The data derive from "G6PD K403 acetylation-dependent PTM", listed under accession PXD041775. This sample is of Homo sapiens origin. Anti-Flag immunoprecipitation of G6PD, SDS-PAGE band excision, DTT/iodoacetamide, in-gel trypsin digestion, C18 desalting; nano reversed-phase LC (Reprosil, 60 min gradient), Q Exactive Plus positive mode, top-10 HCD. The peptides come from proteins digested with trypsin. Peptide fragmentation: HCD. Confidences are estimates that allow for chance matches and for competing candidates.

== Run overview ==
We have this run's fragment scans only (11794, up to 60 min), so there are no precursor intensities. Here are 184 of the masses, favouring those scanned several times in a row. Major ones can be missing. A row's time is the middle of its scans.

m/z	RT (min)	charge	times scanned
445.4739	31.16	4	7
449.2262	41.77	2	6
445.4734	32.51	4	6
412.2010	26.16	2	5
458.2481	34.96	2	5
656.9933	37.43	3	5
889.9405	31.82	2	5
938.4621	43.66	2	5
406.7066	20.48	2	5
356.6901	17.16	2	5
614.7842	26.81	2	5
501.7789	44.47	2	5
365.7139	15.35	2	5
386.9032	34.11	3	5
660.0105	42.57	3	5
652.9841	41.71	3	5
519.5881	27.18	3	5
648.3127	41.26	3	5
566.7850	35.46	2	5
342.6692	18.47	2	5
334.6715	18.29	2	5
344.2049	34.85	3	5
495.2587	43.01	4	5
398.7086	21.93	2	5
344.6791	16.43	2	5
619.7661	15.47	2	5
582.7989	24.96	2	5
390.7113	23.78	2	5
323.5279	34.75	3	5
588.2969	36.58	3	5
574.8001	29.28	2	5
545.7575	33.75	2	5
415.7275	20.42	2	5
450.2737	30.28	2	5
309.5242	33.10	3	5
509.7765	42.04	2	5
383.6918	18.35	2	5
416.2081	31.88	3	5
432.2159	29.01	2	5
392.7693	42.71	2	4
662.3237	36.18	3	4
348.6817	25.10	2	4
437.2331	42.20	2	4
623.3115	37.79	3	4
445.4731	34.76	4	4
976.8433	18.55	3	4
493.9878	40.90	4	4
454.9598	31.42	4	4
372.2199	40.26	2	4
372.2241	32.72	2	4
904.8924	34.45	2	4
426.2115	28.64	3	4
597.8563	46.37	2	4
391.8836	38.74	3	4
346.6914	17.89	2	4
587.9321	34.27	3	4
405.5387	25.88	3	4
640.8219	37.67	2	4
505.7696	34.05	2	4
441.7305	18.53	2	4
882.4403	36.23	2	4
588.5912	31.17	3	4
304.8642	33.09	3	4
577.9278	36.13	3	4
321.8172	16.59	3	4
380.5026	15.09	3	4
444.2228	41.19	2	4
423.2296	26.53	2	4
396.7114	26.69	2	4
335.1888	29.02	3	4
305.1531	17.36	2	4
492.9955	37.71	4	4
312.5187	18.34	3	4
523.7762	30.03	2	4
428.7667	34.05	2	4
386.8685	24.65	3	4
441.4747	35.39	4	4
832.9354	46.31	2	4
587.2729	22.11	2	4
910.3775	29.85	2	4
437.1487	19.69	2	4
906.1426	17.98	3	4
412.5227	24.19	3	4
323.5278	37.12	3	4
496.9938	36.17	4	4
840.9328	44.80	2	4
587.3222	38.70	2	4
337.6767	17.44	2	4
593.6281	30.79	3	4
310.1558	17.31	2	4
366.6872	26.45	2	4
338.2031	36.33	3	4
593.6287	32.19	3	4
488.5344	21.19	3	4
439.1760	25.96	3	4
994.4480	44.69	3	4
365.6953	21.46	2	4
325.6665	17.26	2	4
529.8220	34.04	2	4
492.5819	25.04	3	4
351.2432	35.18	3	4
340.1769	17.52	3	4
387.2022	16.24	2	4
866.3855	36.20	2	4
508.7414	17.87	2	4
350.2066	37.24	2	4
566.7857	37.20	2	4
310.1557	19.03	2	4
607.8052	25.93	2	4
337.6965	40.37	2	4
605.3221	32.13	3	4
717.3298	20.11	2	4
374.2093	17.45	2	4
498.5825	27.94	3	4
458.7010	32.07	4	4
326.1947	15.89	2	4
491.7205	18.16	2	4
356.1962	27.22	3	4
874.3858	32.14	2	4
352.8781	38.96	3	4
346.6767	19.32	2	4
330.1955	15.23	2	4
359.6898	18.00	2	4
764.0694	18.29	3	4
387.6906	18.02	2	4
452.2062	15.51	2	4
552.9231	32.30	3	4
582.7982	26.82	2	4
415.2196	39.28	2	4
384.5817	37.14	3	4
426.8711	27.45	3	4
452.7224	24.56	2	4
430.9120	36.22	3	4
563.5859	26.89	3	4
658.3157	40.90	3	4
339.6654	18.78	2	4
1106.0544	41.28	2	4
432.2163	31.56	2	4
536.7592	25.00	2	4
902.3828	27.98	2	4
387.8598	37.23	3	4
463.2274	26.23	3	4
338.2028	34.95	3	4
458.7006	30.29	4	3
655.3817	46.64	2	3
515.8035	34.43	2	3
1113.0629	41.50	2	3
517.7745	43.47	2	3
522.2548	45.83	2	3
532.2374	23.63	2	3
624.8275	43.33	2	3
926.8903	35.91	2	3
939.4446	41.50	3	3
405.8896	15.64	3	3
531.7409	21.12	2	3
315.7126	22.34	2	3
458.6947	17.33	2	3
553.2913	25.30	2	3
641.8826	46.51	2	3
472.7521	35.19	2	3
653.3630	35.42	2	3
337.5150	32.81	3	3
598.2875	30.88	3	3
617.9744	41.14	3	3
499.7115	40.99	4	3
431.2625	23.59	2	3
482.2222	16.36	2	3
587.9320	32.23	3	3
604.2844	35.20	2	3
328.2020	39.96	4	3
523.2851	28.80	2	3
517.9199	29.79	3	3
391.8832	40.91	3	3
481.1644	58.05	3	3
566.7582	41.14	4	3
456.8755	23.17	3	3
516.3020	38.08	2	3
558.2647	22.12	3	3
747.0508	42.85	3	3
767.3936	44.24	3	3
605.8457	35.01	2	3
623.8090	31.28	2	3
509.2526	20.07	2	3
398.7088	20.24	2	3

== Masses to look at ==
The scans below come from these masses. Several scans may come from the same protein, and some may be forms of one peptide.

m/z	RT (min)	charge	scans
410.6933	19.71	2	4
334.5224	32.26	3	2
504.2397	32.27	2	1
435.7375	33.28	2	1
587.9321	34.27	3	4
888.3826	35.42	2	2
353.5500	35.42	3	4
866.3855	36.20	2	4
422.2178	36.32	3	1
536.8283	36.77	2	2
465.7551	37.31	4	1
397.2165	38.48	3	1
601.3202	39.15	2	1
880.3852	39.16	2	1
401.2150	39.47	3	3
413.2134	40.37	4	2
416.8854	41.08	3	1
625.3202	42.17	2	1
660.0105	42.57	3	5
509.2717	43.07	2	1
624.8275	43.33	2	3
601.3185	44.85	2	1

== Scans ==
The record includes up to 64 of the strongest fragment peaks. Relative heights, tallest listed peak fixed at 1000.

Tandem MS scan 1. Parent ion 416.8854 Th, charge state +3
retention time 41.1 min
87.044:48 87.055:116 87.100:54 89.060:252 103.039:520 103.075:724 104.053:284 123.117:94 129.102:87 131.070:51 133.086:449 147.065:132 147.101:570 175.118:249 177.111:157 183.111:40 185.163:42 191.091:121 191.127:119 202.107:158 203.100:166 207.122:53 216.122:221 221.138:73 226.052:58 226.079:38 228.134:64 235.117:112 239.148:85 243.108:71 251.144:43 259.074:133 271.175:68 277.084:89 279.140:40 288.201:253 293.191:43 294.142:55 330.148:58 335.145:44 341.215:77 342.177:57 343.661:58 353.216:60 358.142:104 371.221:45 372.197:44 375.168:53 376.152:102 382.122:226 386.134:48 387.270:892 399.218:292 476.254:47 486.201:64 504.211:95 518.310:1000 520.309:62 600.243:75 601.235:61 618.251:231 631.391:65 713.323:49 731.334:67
Assignment: EM[+15.9949]VQNLMVLR
ID confidence: 99%
Source protein: Glucose-6-phosphate 1-dehydrogenase (G6PD, P11413)
Interpreted peaks: 175.12 -> y1, 288.20 -> y2, 387.27 -> y3, 518.31 -> y4, 631.39 -> y5, 277.08 -> b2, 376.15 -> b3, 504.21 -> b4, 618.25 -> b5, 731.33 -> b6, 271.18 -> y2-NH3, 251.14 -> y4-NH3^2, 259.07 -> b2-H2O, 358.14 -> b3-H2O, 486.20 -> b4-H2O, 600.24 -> b5-H2O, 713.32 -> b6-H2O, 342.18 -> internal VQN, 375.17 -> internal M[+15.9949]VQ, 87.06 -> immonium N, 104.05 -> immonium M

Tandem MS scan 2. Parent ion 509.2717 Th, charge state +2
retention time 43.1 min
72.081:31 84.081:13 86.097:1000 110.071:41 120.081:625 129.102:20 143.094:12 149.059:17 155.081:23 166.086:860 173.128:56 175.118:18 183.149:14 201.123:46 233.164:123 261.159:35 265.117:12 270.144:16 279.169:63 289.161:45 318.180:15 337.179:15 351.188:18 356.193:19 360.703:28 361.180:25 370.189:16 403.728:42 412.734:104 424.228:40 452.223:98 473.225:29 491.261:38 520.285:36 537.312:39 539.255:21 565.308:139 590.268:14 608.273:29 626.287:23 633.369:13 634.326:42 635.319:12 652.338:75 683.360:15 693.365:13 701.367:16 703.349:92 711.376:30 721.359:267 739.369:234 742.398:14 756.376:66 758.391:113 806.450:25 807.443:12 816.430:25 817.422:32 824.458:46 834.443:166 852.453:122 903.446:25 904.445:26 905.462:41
Assignment: LSNHISSLF
ID confidence: 99%
Source protein: Glucose-6-phosphate 1-dehydrogenase (G6PD, P11413)
Interpreted peaks: 166.09 -> y1, 279.17 -> y2, 817.42 -> y7, 904.45 -> y8, 201.12 -> b2, 452.22 -> b4, 565.31 -> b5, 652.34 -> b6, 739.37 -> b7, 370.19 -> b7^2, 852.45 -> b8, 261.16 -> y2-H2O, 634.33 -> b6-H2O, 721.36 -> b7-H2O, 361.18 -> b7-H2O^2, 834.44 -> b8-H2O, 173.13 -> a2, 424.23 -> a4, 537.31 -> a5, 711.38 -> a7, 824.46 -> a8, 86.10 -> immonium L/I, 110.07 -> immonium H, 120.08 -> immonium F

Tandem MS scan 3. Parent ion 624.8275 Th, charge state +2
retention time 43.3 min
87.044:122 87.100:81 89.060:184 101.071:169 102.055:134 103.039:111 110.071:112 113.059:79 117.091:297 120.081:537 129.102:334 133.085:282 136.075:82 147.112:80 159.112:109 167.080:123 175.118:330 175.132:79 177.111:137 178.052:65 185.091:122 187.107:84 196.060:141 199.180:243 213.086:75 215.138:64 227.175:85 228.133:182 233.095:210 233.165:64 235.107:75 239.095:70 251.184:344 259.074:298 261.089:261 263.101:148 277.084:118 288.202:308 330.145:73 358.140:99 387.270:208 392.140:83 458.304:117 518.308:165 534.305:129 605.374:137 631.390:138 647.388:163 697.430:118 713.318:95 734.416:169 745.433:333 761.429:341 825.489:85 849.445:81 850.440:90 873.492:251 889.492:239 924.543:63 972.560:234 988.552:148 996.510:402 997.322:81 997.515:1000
Same neutral mass as scan 1, at another charge, but 2 min later. Recurring here: that scan's b2, y1, y2, y3, y4 and y5.
Assignment: EM[+15.9949]VQNLMVLR
ID confidence: 99%
Source protein: Glucose-6-phosphate 1-dehydrogenase (G6PD, P11413)
Interpreted peaks: 175.12 -> y1, 288.20 -> y2, 387.27 -> y3, 518.31 -> y4, 631.39 -> y5, 745.43 -> y6, 873.49 -> y7, 972.56 -> y8, 277.08 -> b2, 213.09 -> b2-CH4SO, 259.07 -> b2-H2O, 358.14 -> b3-H2O, 713.32 -> b6-H2O, 102.06 -> a1, 101.07 -> immonium Q

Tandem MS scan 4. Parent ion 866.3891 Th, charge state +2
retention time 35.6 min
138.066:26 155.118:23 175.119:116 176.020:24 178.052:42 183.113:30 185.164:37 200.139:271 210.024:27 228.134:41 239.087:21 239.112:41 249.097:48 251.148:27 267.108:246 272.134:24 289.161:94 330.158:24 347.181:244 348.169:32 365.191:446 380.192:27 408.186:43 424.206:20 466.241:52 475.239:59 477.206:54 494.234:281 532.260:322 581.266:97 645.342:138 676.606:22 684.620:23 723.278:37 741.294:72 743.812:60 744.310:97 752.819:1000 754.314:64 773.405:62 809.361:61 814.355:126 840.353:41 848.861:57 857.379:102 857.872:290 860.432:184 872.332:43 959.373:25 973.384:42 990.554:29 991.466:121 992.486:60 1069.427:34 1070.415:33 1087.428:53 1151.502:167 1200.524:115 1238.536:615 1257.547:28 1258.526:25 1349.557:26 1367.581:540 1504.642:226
Assignment: NIHESC[+57.0215]MSQIGWNR
ID confidence: 99%
Source protein: Glucose-6-phosphate 1-dehydrogenase (G6PD, P11413)
Interpreted peaks: 175.12 -> y1, 289.16 -> y2, 475.24 -> y3, 532.26 -> y4, 645.34 -> y5, 773.41 -> y6, 860.43 -> y7, 991.47 -> y8, 1151.50 -> y9, 1238.54 -> y10, 1367.58 -> y11, 1504.64 -> y12, 752.82 -> y12^2, 809.36 -> y13^2, 228.13 -> b2, 365.19 -> b3, 494.23 -> b4, 581.27 -> b5, 741.29 -> b6, 872.33 -> b7, 959.37 -> b8, 1087.43 -> b9, 1200.52 -> b10, 1257.55 -> b11, 272.13 -> y2-NH3, 1349.56 -> y11-H2O, 743.81 -> y12-H2O^2, 744.31 -> y12-NH3^2, 347.18 -> b3-H2O, 348.17 -> b3-NH3, 477.21 -> b4-NH3, 723.28 -> b6-H2O, 1069.43 -> b9-H2O, 1070.42 -> b9-NH3, 200.14 -> a2, 466.24 -> a4, 857.38 -> parent-H2O^2, 857.87 -> parent-NH3^2, 239.11 -> internal HE-CO, 249.10 -> internal HE-H2O, 251.15 -> internal IH, 267.11 -> internal HE, 380.19 -> internal IHE

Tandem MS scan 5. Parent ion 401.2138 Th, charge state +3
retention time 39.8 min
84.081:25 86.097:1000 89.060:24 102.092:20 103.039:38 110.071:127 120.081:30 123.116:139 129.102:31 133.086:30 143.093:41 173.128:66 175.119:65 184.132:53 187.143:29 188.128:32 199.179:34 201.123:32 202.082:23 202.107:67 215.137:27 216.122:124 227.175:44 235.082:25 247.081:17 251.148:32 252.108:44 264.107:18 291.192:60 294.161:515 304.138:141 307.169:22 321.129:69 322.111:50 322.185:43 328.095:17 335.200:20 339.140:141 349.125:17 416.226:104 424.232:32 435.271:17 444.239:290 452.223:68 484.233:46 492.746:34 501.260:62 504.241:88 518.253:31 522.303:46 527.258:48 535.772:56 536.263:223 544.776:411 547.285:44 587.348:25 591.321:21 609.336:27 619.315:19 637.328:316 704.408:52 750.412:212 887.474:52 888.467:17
Assignment: LSNHIS[+27.9949]SLFR
ID confidence: 85%
Alternatives: none of these (confidence 15%)
Source protein: Glucose-6-phosphate 1-dehydrogenase (G6PD, P11413)
Interpreted peaks: 175.12 -> y1, 322.19 -> y2, 435.27 -> y3, 522.30 -> y4, 637.33 -> y5, 750.41 -> y6, 887.47 -> y7, 444.24 -> y7^2, 501.26 -> y8^2, 544.78 -> y9^2, 201.12 -> b2, 452.22 -> b4, 619.32 -> y5-H2O, 492.75 -> y8-NH3^2, 535.77 -> y9-H2O^2, 536.26 -> y9-NH3^2, 173.13 -> a2, 424.23 -> a4, 202.08 -> internal SN, 251.15 -> internal HI, 252.11 -> internal NH, 321.13 -> internal SNH-H2O, 339.14 -> internal SNH, 86.10 -> immonium L/I, 110.07 -> immonium H, 120.08 -> immonium F

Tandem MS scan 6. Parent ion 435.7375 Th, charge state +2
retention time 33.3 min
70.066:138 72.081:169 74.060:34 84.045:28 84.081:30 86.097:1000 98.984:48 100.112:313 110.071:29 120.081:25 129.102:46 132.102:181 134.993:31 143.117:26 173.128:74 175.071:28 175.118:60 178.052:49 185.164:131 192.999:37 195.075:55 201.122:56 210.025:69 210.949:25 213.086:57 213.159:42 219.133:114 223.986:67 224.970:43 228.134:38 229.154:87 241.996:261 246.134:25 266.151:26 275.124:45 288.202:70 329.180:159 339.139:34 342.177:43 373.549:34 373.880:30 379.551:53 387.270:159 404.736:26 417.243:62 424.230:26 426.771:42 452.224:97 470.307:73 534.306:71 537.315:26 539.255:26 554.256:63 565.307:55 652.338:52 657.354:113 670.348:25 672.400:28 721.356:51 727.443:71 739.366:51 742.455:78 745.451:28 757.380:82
Against scan 2, the neutral mass is about 147.07 Da lighter. Recurring here: scan 2's b2, b4, b5, b6 and b7. Moved by the same mass: scan 2's y2 to 132.10 (y1 here), y7 to 670.35 (y6 here), y8 to 757.38 (y7 here).
Assignment: LSNHISSL
ID confidence: 98%
Source protein: Glucose-6-phosphate 1-dehydrogenase (G6PD, P11413)
Interpreted peaks: 132.10 -> y1, 219.13 -> y2, 670.35 -> y6, 757.38 -> y7, 201.12 -> b2, 452.22 -> b4, 565.31 -> b5, 652.34 -> b6, 739.37 -> b7, 721.36 -> b7-H2O, 173.13 -> a2, 424.23 -> a4, 537.32 -> a5, 339.14 -> internal SNH, 86.10 -> immonium L/I, 110.07 -> immonium H

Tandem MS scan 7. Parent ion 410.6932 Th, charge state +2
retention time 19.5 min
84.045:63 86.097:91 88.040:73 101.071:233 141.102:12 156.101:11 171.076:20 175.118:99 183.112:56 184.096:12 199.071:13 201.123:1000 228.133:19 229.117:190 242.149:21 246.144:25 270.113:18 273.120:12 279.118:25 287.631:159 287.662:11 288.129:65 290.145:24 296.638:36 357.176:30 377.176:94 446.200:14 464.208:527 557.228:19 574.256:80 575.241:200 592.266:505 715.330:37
Assignment: DLQSSDR
ID confidence: 99%
Source protein: Glucose-6-phosphate 1-dehydrogenase (G6PD, P11413)
Interpreted peaks: 175.12 -> y1, 290.15 -> y2, 377.18 -> y3, 464.21 -> y4, 592.27 -> y5, 296.64 -> y5^2, 229.12 -> b2, 357.18 -> b3, 273.12 -> y2-NH3, 446.20 -> y4-H2O, 574.26 -> y5-H2O, 575.24 -> y5-NH3, 287.63 -> y5-H2O^2, 88.04 -> a1, 201.12 -> a2, 242.15 -> internal LQ, 84.05 -> immonium Q-NH3, 86.10 -> immonium L/I, 101.07 -> immonium Q

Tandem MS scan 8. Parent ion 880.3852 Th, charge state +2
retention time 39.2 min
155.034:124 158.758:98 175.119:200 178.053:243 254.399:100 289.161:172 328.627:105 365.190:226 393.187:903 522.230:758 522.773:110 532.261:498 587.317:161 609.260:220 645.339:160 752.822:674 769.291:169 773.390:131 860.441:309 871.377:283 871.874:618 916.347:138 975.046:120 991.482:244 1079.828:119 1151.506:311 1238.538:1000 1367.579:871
Against scan 4, this peptide measures about 27.99 Da heavier. Recurring here: that scan's y4, y5, y7, y8, y9, y10, y11 and y12^2. Shifted by that mass: that scan's b3 to 393.19, b4 to 522.23, b5 to 609.26, b6 to 769.29.
Assignment: [+27.9949]-NIHESC[+57.0215]MSQIGWNR
ID confidence: 90%
Source protein: Glucose-6-phosphate 1-dehydrogenase (G6PD, P11413)
Interpreted peaks: 175.12 -> y1, 289.16 -> y2, 532.26 -> y4, 645.34 -> y5, 860.44 -> y7, 991.48 -> y8, 1151.51 -> y9, 1238.54 -> y10, 1367.58 -> y11, 752.82 -> y12^2, 393.19 -> b3, 522.23 -> b4, 609.26 -> b5, 769.29 -> b6, 365.19 -> a3, 871.38 -> parent-H2O^2, 871.87 -> parent-NH3^2

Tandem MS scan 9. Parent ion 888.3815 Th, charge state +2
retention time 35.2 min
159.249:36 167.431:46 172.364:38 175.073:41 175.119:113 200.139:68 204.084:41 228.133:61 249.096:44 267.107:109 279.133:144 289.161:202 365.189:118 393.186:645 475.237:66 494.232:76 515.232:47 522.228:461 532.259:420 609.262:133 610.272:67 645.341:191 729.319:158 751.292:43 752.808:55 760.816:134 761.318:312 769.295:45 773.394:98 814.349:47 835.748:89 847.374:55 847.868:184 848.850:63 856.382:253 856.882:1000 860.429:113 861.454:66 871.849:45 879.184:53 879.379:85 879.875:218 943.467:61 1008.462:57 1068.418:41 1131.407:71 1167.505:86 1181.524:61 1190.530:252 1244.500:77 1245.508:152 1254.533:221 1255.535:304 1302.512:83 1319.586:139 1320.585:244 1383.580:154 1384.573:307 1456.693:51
Against scan 8, the neutral mass is about 15.99 Da heavier. The peaks in common include scan 8's b4, b5, b6, y1, y2, y4, y5 and y7. Shifted by that mass, divided by the ion's charge: scan 8's y9 to 1167.51, y10 to 1254.53, y11 to 1383.58, y12^2 to 760.82.
Assignment: [+27.9949]-NIHESC[+57.0215]M[+15.9949]SQIGWNR
ID confidence: 90%
Source protein: Glucose-6-phosphate 1-dehydrogenase (G6PD, P11413)
Interpreted peaks: 175.12 -> y1, 289.16 -> y2, 475.24 -> y3, 532.26 -> y4, 645.34 -> y5, 773.39 -> y6, 860.43 -> y7, 1167.51 -> y9, 1254.53 -> y10, 1383.58 -> y11, 760.82 -> y12^2, 393.19 -> b3, 522.23 -> b4, 609.26 -> b5, 769.30 -> b6, 1131.41 -> b9, 1244.50 -> b10, 515.23 -> y4-NH3, 943.47 -> y8-CH4SO, 1190.53 -> y10-CH4SO, 751.29 -> b6-H2O, 228.13 -> a2, 365.19 -> a3, 494.23 -> a4, 856.38 -> parent-CH4SO^2, 879.38 -> parent-H2O^2, 879.88 -> parent-NH3^2, 249.10 -> internal HE-H2O, 267.11 -> internal HE, 1255.54 -> y10+i

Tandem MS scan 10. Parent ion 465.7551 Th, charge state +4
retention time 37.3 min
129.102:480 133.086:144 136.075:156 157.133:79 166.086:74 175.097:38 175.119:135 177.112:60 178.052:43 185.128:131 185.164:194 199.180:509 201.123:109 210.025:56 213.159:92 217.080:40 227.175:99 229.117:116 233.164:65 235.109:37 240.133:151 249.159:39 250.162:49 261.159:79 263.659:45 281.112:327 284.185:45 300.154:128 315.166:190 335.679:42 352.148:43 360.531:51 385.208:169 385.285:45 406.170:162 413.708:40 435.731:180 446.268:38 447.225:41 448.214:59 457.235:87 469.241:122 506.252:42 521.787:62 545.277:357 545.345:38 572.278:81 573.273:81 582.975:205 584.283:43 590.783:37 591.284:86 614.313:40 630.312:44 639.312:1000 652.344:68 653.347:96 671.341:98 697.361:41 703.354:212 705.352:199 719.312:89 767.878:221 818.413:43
Assignment: IIVEKPFGRDLQSSDR
ID confidence: 99%
Source protein: Glucose-6-phosphate 1-dehydrogenase (G6PD, P11413)
Interpreted peaks: 175.12 -> y1, 705.35 -> y6, 590.78 -> y10^2, 639.31 -> y11^2, 703.35 -> y12^2, 469.24 -> y12^3, 767.88 -> y13^2, 545.28 -> y14^3, 582.98 -> y15^3, 227.18 -> b2, 630.31 -> y11-H2O^2, 199.18 -> a2, 573.27 -> internal PFGRD

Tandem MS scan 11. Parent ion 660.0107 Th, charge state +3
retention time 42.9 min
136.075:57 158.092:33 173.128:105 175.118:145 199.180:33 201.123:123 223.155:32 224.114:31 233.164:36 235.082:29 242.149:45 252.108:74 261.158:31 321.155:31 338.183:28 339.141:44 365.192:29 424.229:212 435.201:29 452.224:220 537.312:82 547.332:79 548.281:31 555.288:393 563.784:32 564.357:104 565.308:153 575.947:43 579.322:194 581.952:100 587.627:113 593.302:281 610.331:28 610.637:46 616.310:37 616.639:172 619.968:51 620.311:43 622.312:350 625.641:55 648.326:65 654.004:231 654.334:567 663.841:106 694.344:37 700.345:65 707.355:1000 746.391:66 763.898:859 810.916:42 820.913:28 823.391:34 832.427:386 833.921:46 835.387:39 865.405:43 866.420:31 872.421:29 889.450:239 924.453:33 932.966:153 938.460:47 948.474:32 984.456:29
Against scan 2, the neutral mass is about 960.48 Da heavier. Shared peaks include that scan's b2, b4 and b5.
Assignment: LSNHISSLFREDQIYR
ID confidence: 99%
Source protein: Glucose-6-phosphate 1-dehydrogenase (G6PD, P11413)
Interpreted peaks: 175.12 -> y1, 338.18 -> y2, 579.32 -> y4, 694.34 -> y5, 823.39 -> y6, 563.78 -> y8^2, 663.84 -> y10^2, 707.36 -> y11^2, 763.90 -> y12^2, 832.43 -> y13^2, 555.29 -> y13^3, 889.45 -> y14^2, 593.30 -> y14^3, 932.97 -> y15^2, 622.31 -> y15^3, 201.12 -> b2, 452.22 -> b4, 565.31 -> b5, 700.35 -> b12^2, 820.91 -> b14^2, 158.09 -> y1-NH3, 321.16 -> y2-NH3, 924.45 -> y15-NH3^2, 435.20 -> b4-NH3, 548.28 -> b5-NH3, 173.13 -> a2, 424.23 -> a4, 537.31 -> a5, 654.00 -> parent-H2O^3, 654.33 -> parent-NH3^3, 224.11 -> internal NH-CO, 233.16 -> internal LF-CO, 242.15 -> internal QI, 252.11 -> internal NH, 261.16 -> internal LF, 339.14 -> internal SNH, 365.19 -> internal NHI, 136.08 -> immonium Y

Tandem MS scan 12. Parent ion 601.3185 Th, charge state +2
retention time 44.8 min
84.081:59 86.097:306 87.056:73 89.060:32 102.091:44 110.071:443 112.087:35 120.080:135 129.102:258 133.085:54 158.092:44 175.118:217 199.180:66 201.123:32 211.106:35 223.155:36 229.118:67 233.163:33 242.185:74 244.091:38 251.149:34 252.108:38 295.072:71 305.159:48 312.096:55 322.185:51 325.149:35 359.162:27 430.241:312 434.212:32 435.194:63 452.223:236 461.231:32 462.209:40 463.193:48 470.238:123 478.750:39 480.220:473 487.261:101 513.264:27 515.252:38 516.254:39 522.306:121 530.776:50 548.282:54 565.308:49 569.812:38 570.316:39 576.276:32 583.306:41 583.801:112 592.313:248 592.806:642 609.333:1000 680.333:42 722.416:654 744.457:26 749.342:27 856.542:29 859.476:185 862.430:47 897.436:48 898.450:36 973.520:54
The same neutral mass as scan 5, in a different charge state, but 5 min later. A modification may sit on another residue here, which would move the fragments between the two sites. Recurring here: scan 5's y1, y2 and y4.
Assignment: [+27.9949]-LSNHISSLFR
ID confidence: 85%
Alternatives: none of these (confidence 15%)
Source protein: Glucose-6-phosphate 1-dehydrogenase (G6PD, P11413)
Interpreted peaks: 175.12 -> y1, 322.19 -> y2, 522.31 -> y4, 609.33 -> y5, 722.42 -> y6, 859.48 -> y7, 430.24 -> y7^2, 973.52 -> y8, 487.26 -> y8^2, 530.78 -> y9^2, 229.12 -> b2, 480.22 -> b4, 680.33 -> b6, 158.09 -> y1-NH3, 305.16 -> y2-NH3, 478.75 -> y8-NH3^2, 211.11 -> b2-H2O, 325.15 -> b3-H2O, 462.21 -> b4-H2O, 463.19 -> b4-NH3, 576.28 -> b5-NH3, 862.43 -> b8-H2O, 201.12 -> a2, 452.22 -> a4, 592.31 -> parent-H2O^2, 592.81 -> parent-NH3^2, 223.16 -> internal HI-CO, 251.15 -> internal HI, 252.11 -> internal NH, 86.10 -> immonium L/I, 87.06 -> immonium N, 110.07 -> immonium H, 112.09 -> immonium R-NH3, 120.08 -> immonium F

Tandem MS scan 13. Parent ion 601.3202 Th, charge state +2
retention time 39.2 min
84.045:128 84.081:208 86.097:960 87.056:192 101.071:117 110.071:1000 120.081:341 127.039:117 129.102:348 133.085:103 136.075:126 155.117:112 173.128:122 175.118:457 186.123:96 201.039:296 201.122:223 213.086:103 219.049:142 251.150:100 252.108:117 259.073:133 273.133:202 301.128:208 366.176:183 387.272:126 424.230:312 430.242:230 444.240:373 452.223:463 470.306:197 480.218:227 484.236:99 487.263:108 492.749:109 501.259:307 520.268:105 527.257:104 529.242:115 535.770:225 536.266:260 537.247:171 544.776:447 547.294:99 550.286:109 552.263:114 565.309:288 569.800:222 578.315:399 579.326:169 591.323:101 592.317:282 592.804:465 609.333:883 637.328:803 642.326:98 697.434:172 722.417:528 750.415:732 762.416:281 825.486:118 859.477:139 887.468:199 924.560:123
Same neutral mass as scan 5, at another charge. A modification may sit on another residue here, which would move the fragments between the two sites. Shared peaks include that scan's b4, y1, y5, y6, y7, y7^2, y8^2 and y9^2.
Assignment: LSNHISS[+27.9949]LFR
ID confidence: 65%
Alternatives: LSNHIS[+27.9949]SLFR (confidence 20%); none of these (confidence 15%)
Positional isomers that this scan does not fully resolve.
Source protein: Glucose-6-phosphate 1-dehydrogenase (G6PD, P11413)
Interpreted peaks, taking the likeliest candidate: 175.12 -> y1, 637.33 -> y5, 750.42 -> y6, 887.47 -> y7, 444.24 -> y7^2, 501.26 -> y8^2, 544.78 -> y9^2, 201.12 -> b2, 452.22 -> b4, 565.31 -> b5, 492.75 -> y8-NH3^2, 535.77 -> y9-H2O^2, 536.27 -> y9-NH3^2, 547.29 -> b5-H2O, 173.13 -> a2, 424.23 -> a4, 592.32 -> parent-H2O^2, 592.80 -> parent-NH3^2, 251.15 -> internal HI, 252.11 -> internal NH, 86.10 -> immonium L/I, 87.06 -> immonium N, 110.07 -> immonium H, 120.08 -> immonium F

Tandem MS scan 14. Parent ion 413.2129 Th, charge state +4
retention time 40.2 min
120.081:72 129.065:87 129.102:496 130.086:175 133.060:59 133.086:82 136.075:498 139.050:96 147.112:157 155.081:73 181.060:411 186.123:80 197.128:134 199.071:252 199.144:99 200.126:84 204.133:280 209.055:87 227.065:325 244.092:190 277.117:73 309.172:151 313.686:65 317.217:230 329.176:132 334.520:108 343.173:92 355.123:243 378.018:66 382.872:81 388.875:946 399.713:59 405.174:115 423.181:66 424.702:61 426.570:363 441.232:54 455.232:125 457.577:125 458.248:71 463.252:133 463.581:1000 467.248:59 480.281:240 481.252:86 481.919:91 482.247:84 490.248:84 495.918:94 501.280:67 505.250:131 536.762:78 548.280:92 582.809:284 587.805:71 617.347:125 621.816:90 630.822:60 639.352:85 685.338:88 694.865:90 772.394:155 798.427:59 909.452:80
Assignment: EDQIYRIDHYLGK
ID confidence: 99%
Source protein: Glucose-6-phosphate 1-dehydrogenase (G6PD, P11413)
Interpreted peaks: 147.11 -> y1, 204.13 -> y2, 317.22 -> y3, 480.28 -> y4, 309.17 -> y5^2, 501.28 -> y8^2, 334.52 -> y8^3, 582.81 -> y9^2, 388.88 -> y9^3, 639.35 -> y10^2, 426.57 -> y10^3, 129.10 -> y1-H2O, 130.09 -> y1-NH3, 186.12 -> y2-H2O, 463.25 -> y4-NH3, 694.87 -> y11-NH3^2, 227.07 -> b2-H2O, 355.12 -> b3-H2O, 244.09 -> internal DQ, 548.28 -> internal YRID, 136.08 -> immonium Y

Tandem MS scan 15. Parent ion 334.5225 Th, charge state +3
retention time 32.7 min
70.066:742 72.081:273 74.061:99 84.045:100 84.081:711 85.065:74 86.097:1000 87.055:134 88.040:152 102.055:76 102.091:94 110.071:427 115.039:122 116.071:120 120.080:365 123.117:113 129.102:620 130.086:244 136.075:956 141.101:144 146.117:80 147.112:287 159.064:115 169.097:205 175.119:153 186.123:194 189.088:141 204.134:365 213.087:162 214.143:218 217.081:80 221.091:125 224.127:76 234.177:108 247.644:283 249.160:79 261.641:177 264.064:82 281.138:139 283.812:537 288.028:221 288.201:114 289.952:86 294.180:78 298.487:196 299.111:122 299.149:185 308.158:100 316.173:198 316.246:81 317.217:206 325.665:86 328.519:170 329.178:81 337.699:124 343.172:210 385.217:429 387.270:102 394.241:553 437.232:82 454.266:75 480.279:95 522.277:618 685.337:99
Compared with scan 14, the neutral mass is about 648.28 Da lighter. Recurring here: scan 14's y1, y2, y3 and y4.
Assignment: RIDHYLGK
ID confidence: 98%
Source protein: Glucose-6-phosphate 1-dehydrogenase (G6PD, P11413)
Interpreted peaks: 147.11 -> y1, 74.06 -> y1^2, 204.13 -> y2, 317.22 -> y3, 480.28 -> y4, 385.22 -> b3, 522.28 -> b4, 261.64 -> b4^2, 685.34 -> b5, 343.17 -> b5^2, 129.10 -> y1-H2O, 130.09 -> y1-NH3, 186.12 -> y2-H2O, 328.52 -> parent-H2O^3, 84.08 -> immonium K-NH3, 86.10 -> immonium L/I, 88.04 -> immonium D, 110.07 -> immonium H, 136.08 -> immonium Y

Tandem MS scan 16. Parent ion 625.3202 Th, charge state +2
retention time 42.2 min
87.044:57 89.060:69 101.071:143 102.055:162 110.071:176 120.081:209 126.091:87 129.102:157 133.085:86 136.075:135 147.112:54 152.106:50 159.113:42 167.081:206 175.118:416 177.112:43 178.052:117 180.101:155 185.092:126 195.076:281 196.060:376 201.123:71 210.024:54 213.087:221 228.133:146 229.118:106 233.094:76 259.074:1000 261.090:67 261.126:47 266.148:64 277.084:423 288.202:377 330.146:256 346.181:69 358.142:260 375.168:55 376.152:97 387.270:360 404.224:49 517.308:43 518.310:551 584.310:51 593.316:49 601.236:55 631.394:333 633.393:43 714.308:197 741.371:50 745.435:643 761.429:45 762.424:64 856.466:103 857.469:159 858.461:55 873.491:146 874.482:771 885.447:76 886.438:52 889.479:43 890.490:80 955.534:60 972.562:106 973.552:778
Against scan 3, this peptide measures about 0.99 Da heavier. Shared peaks include that scan's b2, y1, y2, y3, y4, y5 and y6. Shifted by that mass: that scan's y7 to 874.48, y8 to 973.55.
Assignment: EM[+15.9949]VQ[+0.9840]NLMVLR
ID confidence: 98%
Source protein: Glucose-6-phosphate 1-dehydrogenase (G6PD, P11413)
Interpreted peaks: 175.12 -> y1, 288.20 -> y2, 387.27 -> y3, 518.31 -> y4, 631.39 -> y5, 745.44 -> y6, 874.48 -> y7, 973.55 -> y8, 277.08 -> b2, 376.15 -> b3, 213.09 -> b2-CH4SO, 259.07 -> b2-H2O, 358.14 -> b3-H2O, 714.31 -> b6-H2O, 102.06 -> a1, 593.32 -> parent-CH4SO^2, 201.12 -> internal VQ[+0.9840]-CO, 228.13 -> internal NL, 229.12 -> internal VQ[+0.9840]

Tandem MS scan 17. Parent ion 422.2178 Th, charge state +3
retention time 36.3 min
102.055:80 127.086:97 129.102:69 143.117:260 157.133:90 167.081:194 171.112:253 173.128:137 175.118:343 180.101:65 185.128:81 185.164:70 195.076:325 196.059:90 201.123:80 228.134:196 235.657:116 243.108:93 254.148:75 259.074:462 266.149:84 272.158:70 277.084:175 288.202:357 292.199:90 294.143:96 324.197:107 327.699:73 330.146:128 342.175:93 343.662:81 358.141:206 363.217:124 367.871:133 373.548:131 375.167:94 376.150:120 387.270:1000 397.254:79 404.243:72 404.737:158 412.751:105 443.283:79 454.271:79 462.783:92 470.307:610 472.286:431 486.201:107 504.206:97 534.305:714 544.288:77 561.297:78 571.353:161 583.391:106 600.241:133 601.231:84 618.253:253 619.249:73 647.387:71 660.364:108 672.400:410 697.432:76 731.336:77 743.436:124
Against scan 3, the neutral mass is about 15.99 Da heavier. Recurring here: scan 3's b2, y1, y2 and y3. Shifted by that mass: that scan's y4 to 534.31, y5 to 647.39.
Assignment: EM[+15.9949]VQNLM[+15.9949]VLR
ID confidence: 99%
Source protein: Glucose-6-phosphate 1-dehydrogenase (G6PD, P11413)
Interpreted peaks: 175.12 -> y1, 288.20 -> y2, 387.27 -> y3, 534.31 -> y4, 647.39 -> y5, 324.20 -> y5^2, 277.08 -> b2, 376.15 -> b3, 504.21 -> b4, 618.25 -> b5, 731.34 -> b6, 470.31 -> y4-CH4SO, 583.39 -> y5-CH4SO, 292.20 -> y5-CH4SO^2, 697.43 -> y6-CH4SO, 259.07 -> b2-H2O, 358.14 -> b3-H2O, 486.20 -> b4-H2O, 600.24 -> b5-H2O, 601.23 -> b5-NH3, 102.06 -> a1, 228.13 -> internal VQ, 243.11 -> internal QN, 342.18 -> internal VQN, 375.17 -> internal M[+15.9949]VQ

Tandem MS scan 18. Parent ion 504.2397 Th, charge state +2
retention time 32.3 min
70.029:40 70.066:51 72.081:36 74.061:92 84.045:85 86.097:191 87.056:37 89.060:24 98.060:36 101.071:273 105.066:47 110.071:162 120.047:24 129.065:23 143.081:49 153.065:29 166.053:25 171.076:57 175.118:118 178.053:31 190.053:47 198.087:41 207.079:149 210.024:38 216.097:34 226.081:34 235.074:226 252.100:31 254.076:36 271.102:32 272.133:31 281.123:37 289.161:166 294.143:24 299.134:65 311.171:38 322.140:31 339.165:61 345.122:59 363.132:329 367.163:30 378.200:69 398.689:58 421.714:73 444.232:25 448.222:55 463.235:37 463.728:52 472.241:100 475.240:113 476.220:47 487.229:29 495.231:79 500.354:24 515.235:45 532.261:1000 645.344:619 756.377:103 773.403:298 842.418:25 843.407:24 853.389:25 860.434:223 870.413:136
Relative to scan 4, the neutral mass is about 724.30 Da lighter. Recurring here: scan 4's y1, y2, y3, y4, y5, y6 and y7. Moved by the same mass: scan 4's b8 to 235.07 (b2 here), b9 to 363.13 (b3 here), b10 to 476.22 (b4 here).
Assignment: M[+15.9949]SQIGWNR
ID confidence: 99%
Source protein: Glucose-6-phosphate 1-dehydrogenase (G6PD, P11413)
Interpreted peaks: 175.12 -> y1, 289.16 -> y2, 475.24 -> y3, 532.26 -> y4, 645.34 -> y5, 773.40 -> y6, 860.43 -> y7, 235.07 -> b2, 363.13 -> b3, 476.22 -> b4, 272.13 -> y2-NH3, 756.38 -> y6-NH3, 842.42 -> y7-H2O, 843.41 -> y7-NH3, 421.71 -> y7-H2O^2, 171.08 -> b2-CH4SO, 299.13 -> b3-CH4SO, 345.12 -> b3-H2O, 120.05 -> a1, 207.08 -> a2, 448.22 -> a4, 472.24 -> parent-CH4SO^2, 495.23 -> parent-H2O^2, 198.09 -> internal SQ-H2O, 216.10 -> internal SQ, 84.05 -> immonium Q-NH3, 86.10 -> immonium L/I, 87.06 -> immonium N, 101.07 -> immonium Q

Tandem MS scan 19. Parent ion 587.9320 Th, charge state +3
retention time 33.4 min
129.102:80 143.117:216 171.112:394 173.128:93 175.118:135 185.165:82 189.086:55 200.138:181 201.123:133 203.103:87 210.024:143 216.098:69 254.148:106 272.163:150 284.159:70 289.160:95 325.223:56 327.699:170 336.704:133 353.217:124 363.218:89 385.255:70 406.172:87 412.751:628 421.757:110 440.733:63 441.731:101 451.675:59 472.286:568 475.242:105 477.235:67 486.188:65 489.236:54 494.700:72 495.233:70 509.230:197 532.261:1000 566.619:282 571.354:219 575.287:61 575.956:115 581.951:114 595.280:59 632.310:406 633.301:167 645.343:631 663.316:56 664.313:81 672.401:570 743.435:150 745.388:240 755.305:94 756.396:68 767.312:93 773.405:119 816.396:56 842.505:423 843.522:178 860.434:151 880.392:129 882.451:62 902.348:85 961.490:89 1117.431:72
Compared with scan 9, the neutral mass is about 13.97 Da lighter. The peaks in common include scan 9's y1, y2, y3, y4, y5, y6 and y7. Shifted by that mass: scan 9's b5 to 595.28, b6 to 755.31, b9 to 1117.43.
Assignment: NIHE[+14.0157]SC[+57.0215]M[+15.9949]SQIGWNR
ID confidence: 85%
Alternatives: none of these (confidence 15%)
Source protein: Glucose-6-phosphate 1-dehydrogenase (G6PD, P11413)
Interpreted peaks: 175.12 -> y1, 289.16 -> y2, 475.24 -> y3, 532.26 -> y4, 645.34 -> y5, 773.41 -> y6, 860.43 -> y7, 595.28 -> b5, 755.31 -> b6, 902.35 -> b7, 451.68 -> b7^2, 1117.43 -> b9, 495.23 -> y8-H2O^2, 486.19 -> b8-H2O^2, 200.14 -> a2

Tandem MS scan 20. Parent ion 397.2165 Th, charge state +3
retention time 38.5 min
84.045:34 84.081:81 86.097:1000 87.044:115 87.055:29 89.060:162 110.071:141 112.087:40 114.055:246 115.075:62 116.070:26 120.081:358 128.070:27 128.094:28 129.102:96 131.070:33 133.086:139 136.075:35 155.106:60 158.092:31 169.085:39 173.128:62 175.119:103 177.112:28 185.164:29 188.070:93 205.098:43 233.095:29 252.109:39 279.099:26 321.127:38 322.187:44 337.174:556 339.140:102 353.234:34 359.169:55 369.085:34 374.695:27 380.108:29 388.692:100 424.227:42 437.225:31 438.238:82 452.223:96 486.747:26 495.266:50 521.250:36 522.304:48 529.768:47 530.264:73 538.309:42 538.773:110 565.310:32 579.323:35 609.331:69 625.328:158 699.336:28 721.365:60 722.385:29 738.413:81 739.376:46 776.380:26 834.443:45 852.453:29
Assignment: unassigned

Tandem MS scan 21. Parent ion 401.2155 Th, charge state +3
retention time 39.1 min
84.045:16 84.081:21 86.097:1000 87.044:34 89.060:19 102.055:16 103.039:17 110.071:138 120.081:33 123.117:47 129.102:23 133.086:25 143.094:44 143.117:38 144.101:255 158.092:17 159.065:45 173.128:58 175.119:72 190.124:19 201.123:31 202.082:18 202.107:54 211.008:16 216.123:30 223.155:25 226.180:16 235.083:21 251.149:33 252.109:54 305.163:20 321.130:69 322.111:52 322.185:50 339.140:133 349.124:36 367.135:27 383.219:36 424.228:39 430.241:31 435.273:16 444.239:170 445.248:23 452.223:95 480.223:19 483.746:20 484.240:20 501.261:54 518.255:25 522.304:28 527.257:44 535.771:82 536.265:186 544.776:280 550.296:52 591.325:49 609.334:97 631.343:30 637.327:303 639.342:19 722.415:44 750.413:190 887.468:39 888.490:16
The same precursor as scan 5. A modification may sit on another residue here, which would move the fragments between the two sites. The peaks in common include that scan's y2, y3, y5, y6, y7, y7^2, y8^2 and y9^2.
Assignment: LSNHISS[+27.9949]LFR
ID confidence: 70%
Alternatives: LSNHIS[+27.9949]SLFR (confidence 20%)
Positional isomers that this scan does not fully resolve.
Source protein: Glucose-6-phosphate 1-dehydrogenase (G6PD, P11413)
Interpreted peaks, taking the likeliest candidate: 175.12 -> y1, 322.19 -> y2, 435.27 -> y3, 550.30 -> y4, 637.33 -> y5, 750.41 -> y6, 887.47 -> y7, 444.24 -> y7^2, 501.26 -> y8^2, 544.78 -> y9^2, 201.12 -> b2, 452.22 -> b4, 158.09 -> y1-NH3, 305.16 -> y2-NH3, 535.77 -> y9-H2O^2, 536.27 -> y9-NH3^2, 173.13 -> a2, 424.23 -> a4, 202.08 -> internal SN, 223.16 -> internal HI-CO, 251.15 -> internal HI, 252.11 -> internal NH, 321.13 -> internal SNH-H2O, 339.14 -> internal SNH, 86.10 -> immonium L/I, 110.07 -> immonium H, 120.08 -> immonium F

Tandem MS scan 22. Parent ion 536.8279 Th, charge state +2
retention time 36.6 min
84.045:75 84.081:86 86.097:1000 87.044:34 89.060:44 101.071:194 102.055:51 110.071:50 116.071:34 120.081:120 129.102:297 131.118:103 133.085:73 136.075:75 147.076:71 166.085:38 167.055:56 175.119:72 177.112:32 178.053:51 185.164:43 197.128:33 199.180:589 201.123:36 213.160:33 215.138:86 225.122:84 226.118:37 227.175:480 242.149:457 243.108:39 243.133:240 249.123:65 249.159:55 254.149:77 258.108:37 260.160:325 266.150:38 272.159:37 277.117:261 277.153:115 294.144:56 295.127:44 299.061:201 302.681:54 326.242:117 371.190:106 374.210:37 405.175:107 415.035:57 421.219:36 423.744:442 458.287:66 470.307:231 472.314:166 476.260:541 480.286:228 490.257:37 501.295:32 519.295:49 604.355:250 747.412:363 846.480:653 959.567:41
Against scan 10, this peptide measures about 787.35 Da lighter. The peaks in common include that scan's b2 and y1. Moved by the same mass, divided by the ion's charge: scan 10's y13^2 to 374.21 (y6^2 here).
Assignment: IIVE[+14.0157]KPFGR
ID confidence: 90%
Source protein: Glucose-6-phosphate 1-dehydrogenase (G6PD, P11413)
Interpreted peaks: 175.12 -> y1, 476.26 -> y4, 604.36 -> y5, 302.68 -> y5^2, 747.41 -> y6, 374.21 -> y6^2, 846.48 -> y7, 423.74 -> y7^2, 959.57 -> y8, 480.29 -> y8^2, 227.18 -> b2, 326.24 -> b3, 199.18 -> a2, 185.16 -> internal IV-CO, 213.16 -> internal IV, 215.14 -> internal VE[+14.0157]-CO, 225.12 -> internal VE[+14.0157]-H2O, 243.13 -> internal VE[+14.0157], 254.15 -> internal E[+14.0157]K-H2O, 272.16 -> internal E[+14.0157]K, 84.08 -> immonium K-NH3, 86.10 -> immonium L/I, 120.08 -> immonium F

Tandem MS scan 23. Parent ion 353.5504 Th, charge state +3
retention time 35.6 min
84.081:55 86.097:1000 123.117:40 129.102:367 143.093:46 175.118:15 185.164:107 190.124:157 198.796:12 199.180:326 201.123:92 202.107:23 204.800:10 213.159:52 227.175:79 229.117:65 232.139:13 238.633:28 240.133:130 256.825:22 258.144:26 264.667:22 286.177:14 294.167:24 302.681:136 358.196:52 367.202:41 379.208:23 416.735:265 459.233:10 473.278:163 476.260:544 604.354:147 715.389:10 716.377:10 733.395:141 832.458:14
Relative to scan 22, the neutral mass is about 14.01 Da lighter. Recurring here: scan 22's b2, y1, y4, y5 and y5^2. Shifted by that mass, divided by the ion's charge: that scan's y6 to 733.40, y6^2 to 367.20, y7 to 832.46, y7^2 to 416.74, y8^2 to 473.28.
Assignment: IIVEKPFGR
ID confidence: 99%
Source protein: Glucose-6-phosphate 1-dehydrogenase (G6PD, P11413)
Interpreted peaks: 175.12 -> y1, 232.14 -> y2, 379.21 -> y3, 476.26 -> y4, 238.63 -> y4^2, 604.35 -> y5, 302.68 -> y5^2, 733.40 -> y6, 367.20 -> y6^2, 832.46 -> y7, 416.74 -> y7^2, 473.28 -> y8^2, 227.18 -> b2, 459.23 -> y4-NH3, 294.17 -> y5-NH3^2, 715.39 -> y6-H2O, 358.20 -> y6-H2O^2, 199.18 -> a2, 185.16 -> internal IV-CO, 201.12 -> internal VE-CO, 213.16 -> internal IV, 229.12 -> internal VE, 240.13 -> internal EK-H2O, 258.14 -> internal EK, 84.08 -> immonium K-NH3, 86.10 -> immonium L/I

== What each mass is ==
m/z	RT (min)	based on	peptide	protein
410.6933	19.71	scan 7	DLQSSDR	G6PD
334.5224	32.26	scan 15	RIDHYLGK	G6PD
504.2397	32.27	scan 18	M[+15.9949]SQIGWNR	G6PD
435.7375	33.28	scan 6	LSNHISSL	G6PD
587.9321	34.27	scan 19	NIHE[+14.0157]SC[+57.0215]M[+15.9949]SQIGWNR	G6PD
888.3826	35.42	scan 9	[+27.9949]-NIHESC[+57.0215]M[+15.9949]SQIGWNR	G6PD
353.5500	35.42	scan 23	IIVEKPFGR	G6PD
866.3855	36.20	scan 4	NIHESC[+57.0215]MSQIGWNR	G6PD
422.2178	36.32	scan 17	EM[+15.9949]VQNLM[+15.9949]VLR	G6PD
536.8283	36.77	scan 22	IIVE[+14.0157]KPFGR	G6PD
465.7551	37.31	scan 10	IIVEKPFGRDLQSSDR	G6PD
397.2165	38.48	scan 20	unlabelled	-
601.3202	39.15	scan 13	LSNHISS[+27.9949]LFR (site uncertain)	G6PD
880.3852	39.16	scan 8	[+27.9949]-NIHESC[+57.0215]MSQIGWNR	G6PD
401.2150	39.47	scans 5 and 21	LSNHIS[+27.9949]SLFR	G6PD
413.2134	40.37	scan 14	EDQIYRIDHYLGK	G6PD
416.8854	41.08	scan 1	EM[+15.9949]VQNLMVLR	G6PD
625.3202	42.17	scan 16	EM[+15.9949]VQ[+0.9840]NLMVLR	G6PD
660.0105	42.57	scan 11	LSNHISSLFREDQIYR	G6PD
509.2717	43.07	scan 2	LSNHISSLF	G6PD
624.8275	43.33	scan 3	EM[+15.9949]VQNLMVLR	G6PD
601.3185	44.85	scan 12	[+27.9949]-LSNHISSLFR	G6PD

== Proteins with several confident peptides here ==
- Scans 1, 2, 3, 4, 5, 6, 7, 8, 9, 10, 11, 12, 13, 14, 15, 16, 17, 18, 19, 21, 22 and 23: 12 peptides of Glucose-6-phosphate 1-dehydrogenase (G6PD, P11413). These scans cover residues 153-215 of its 515 residues.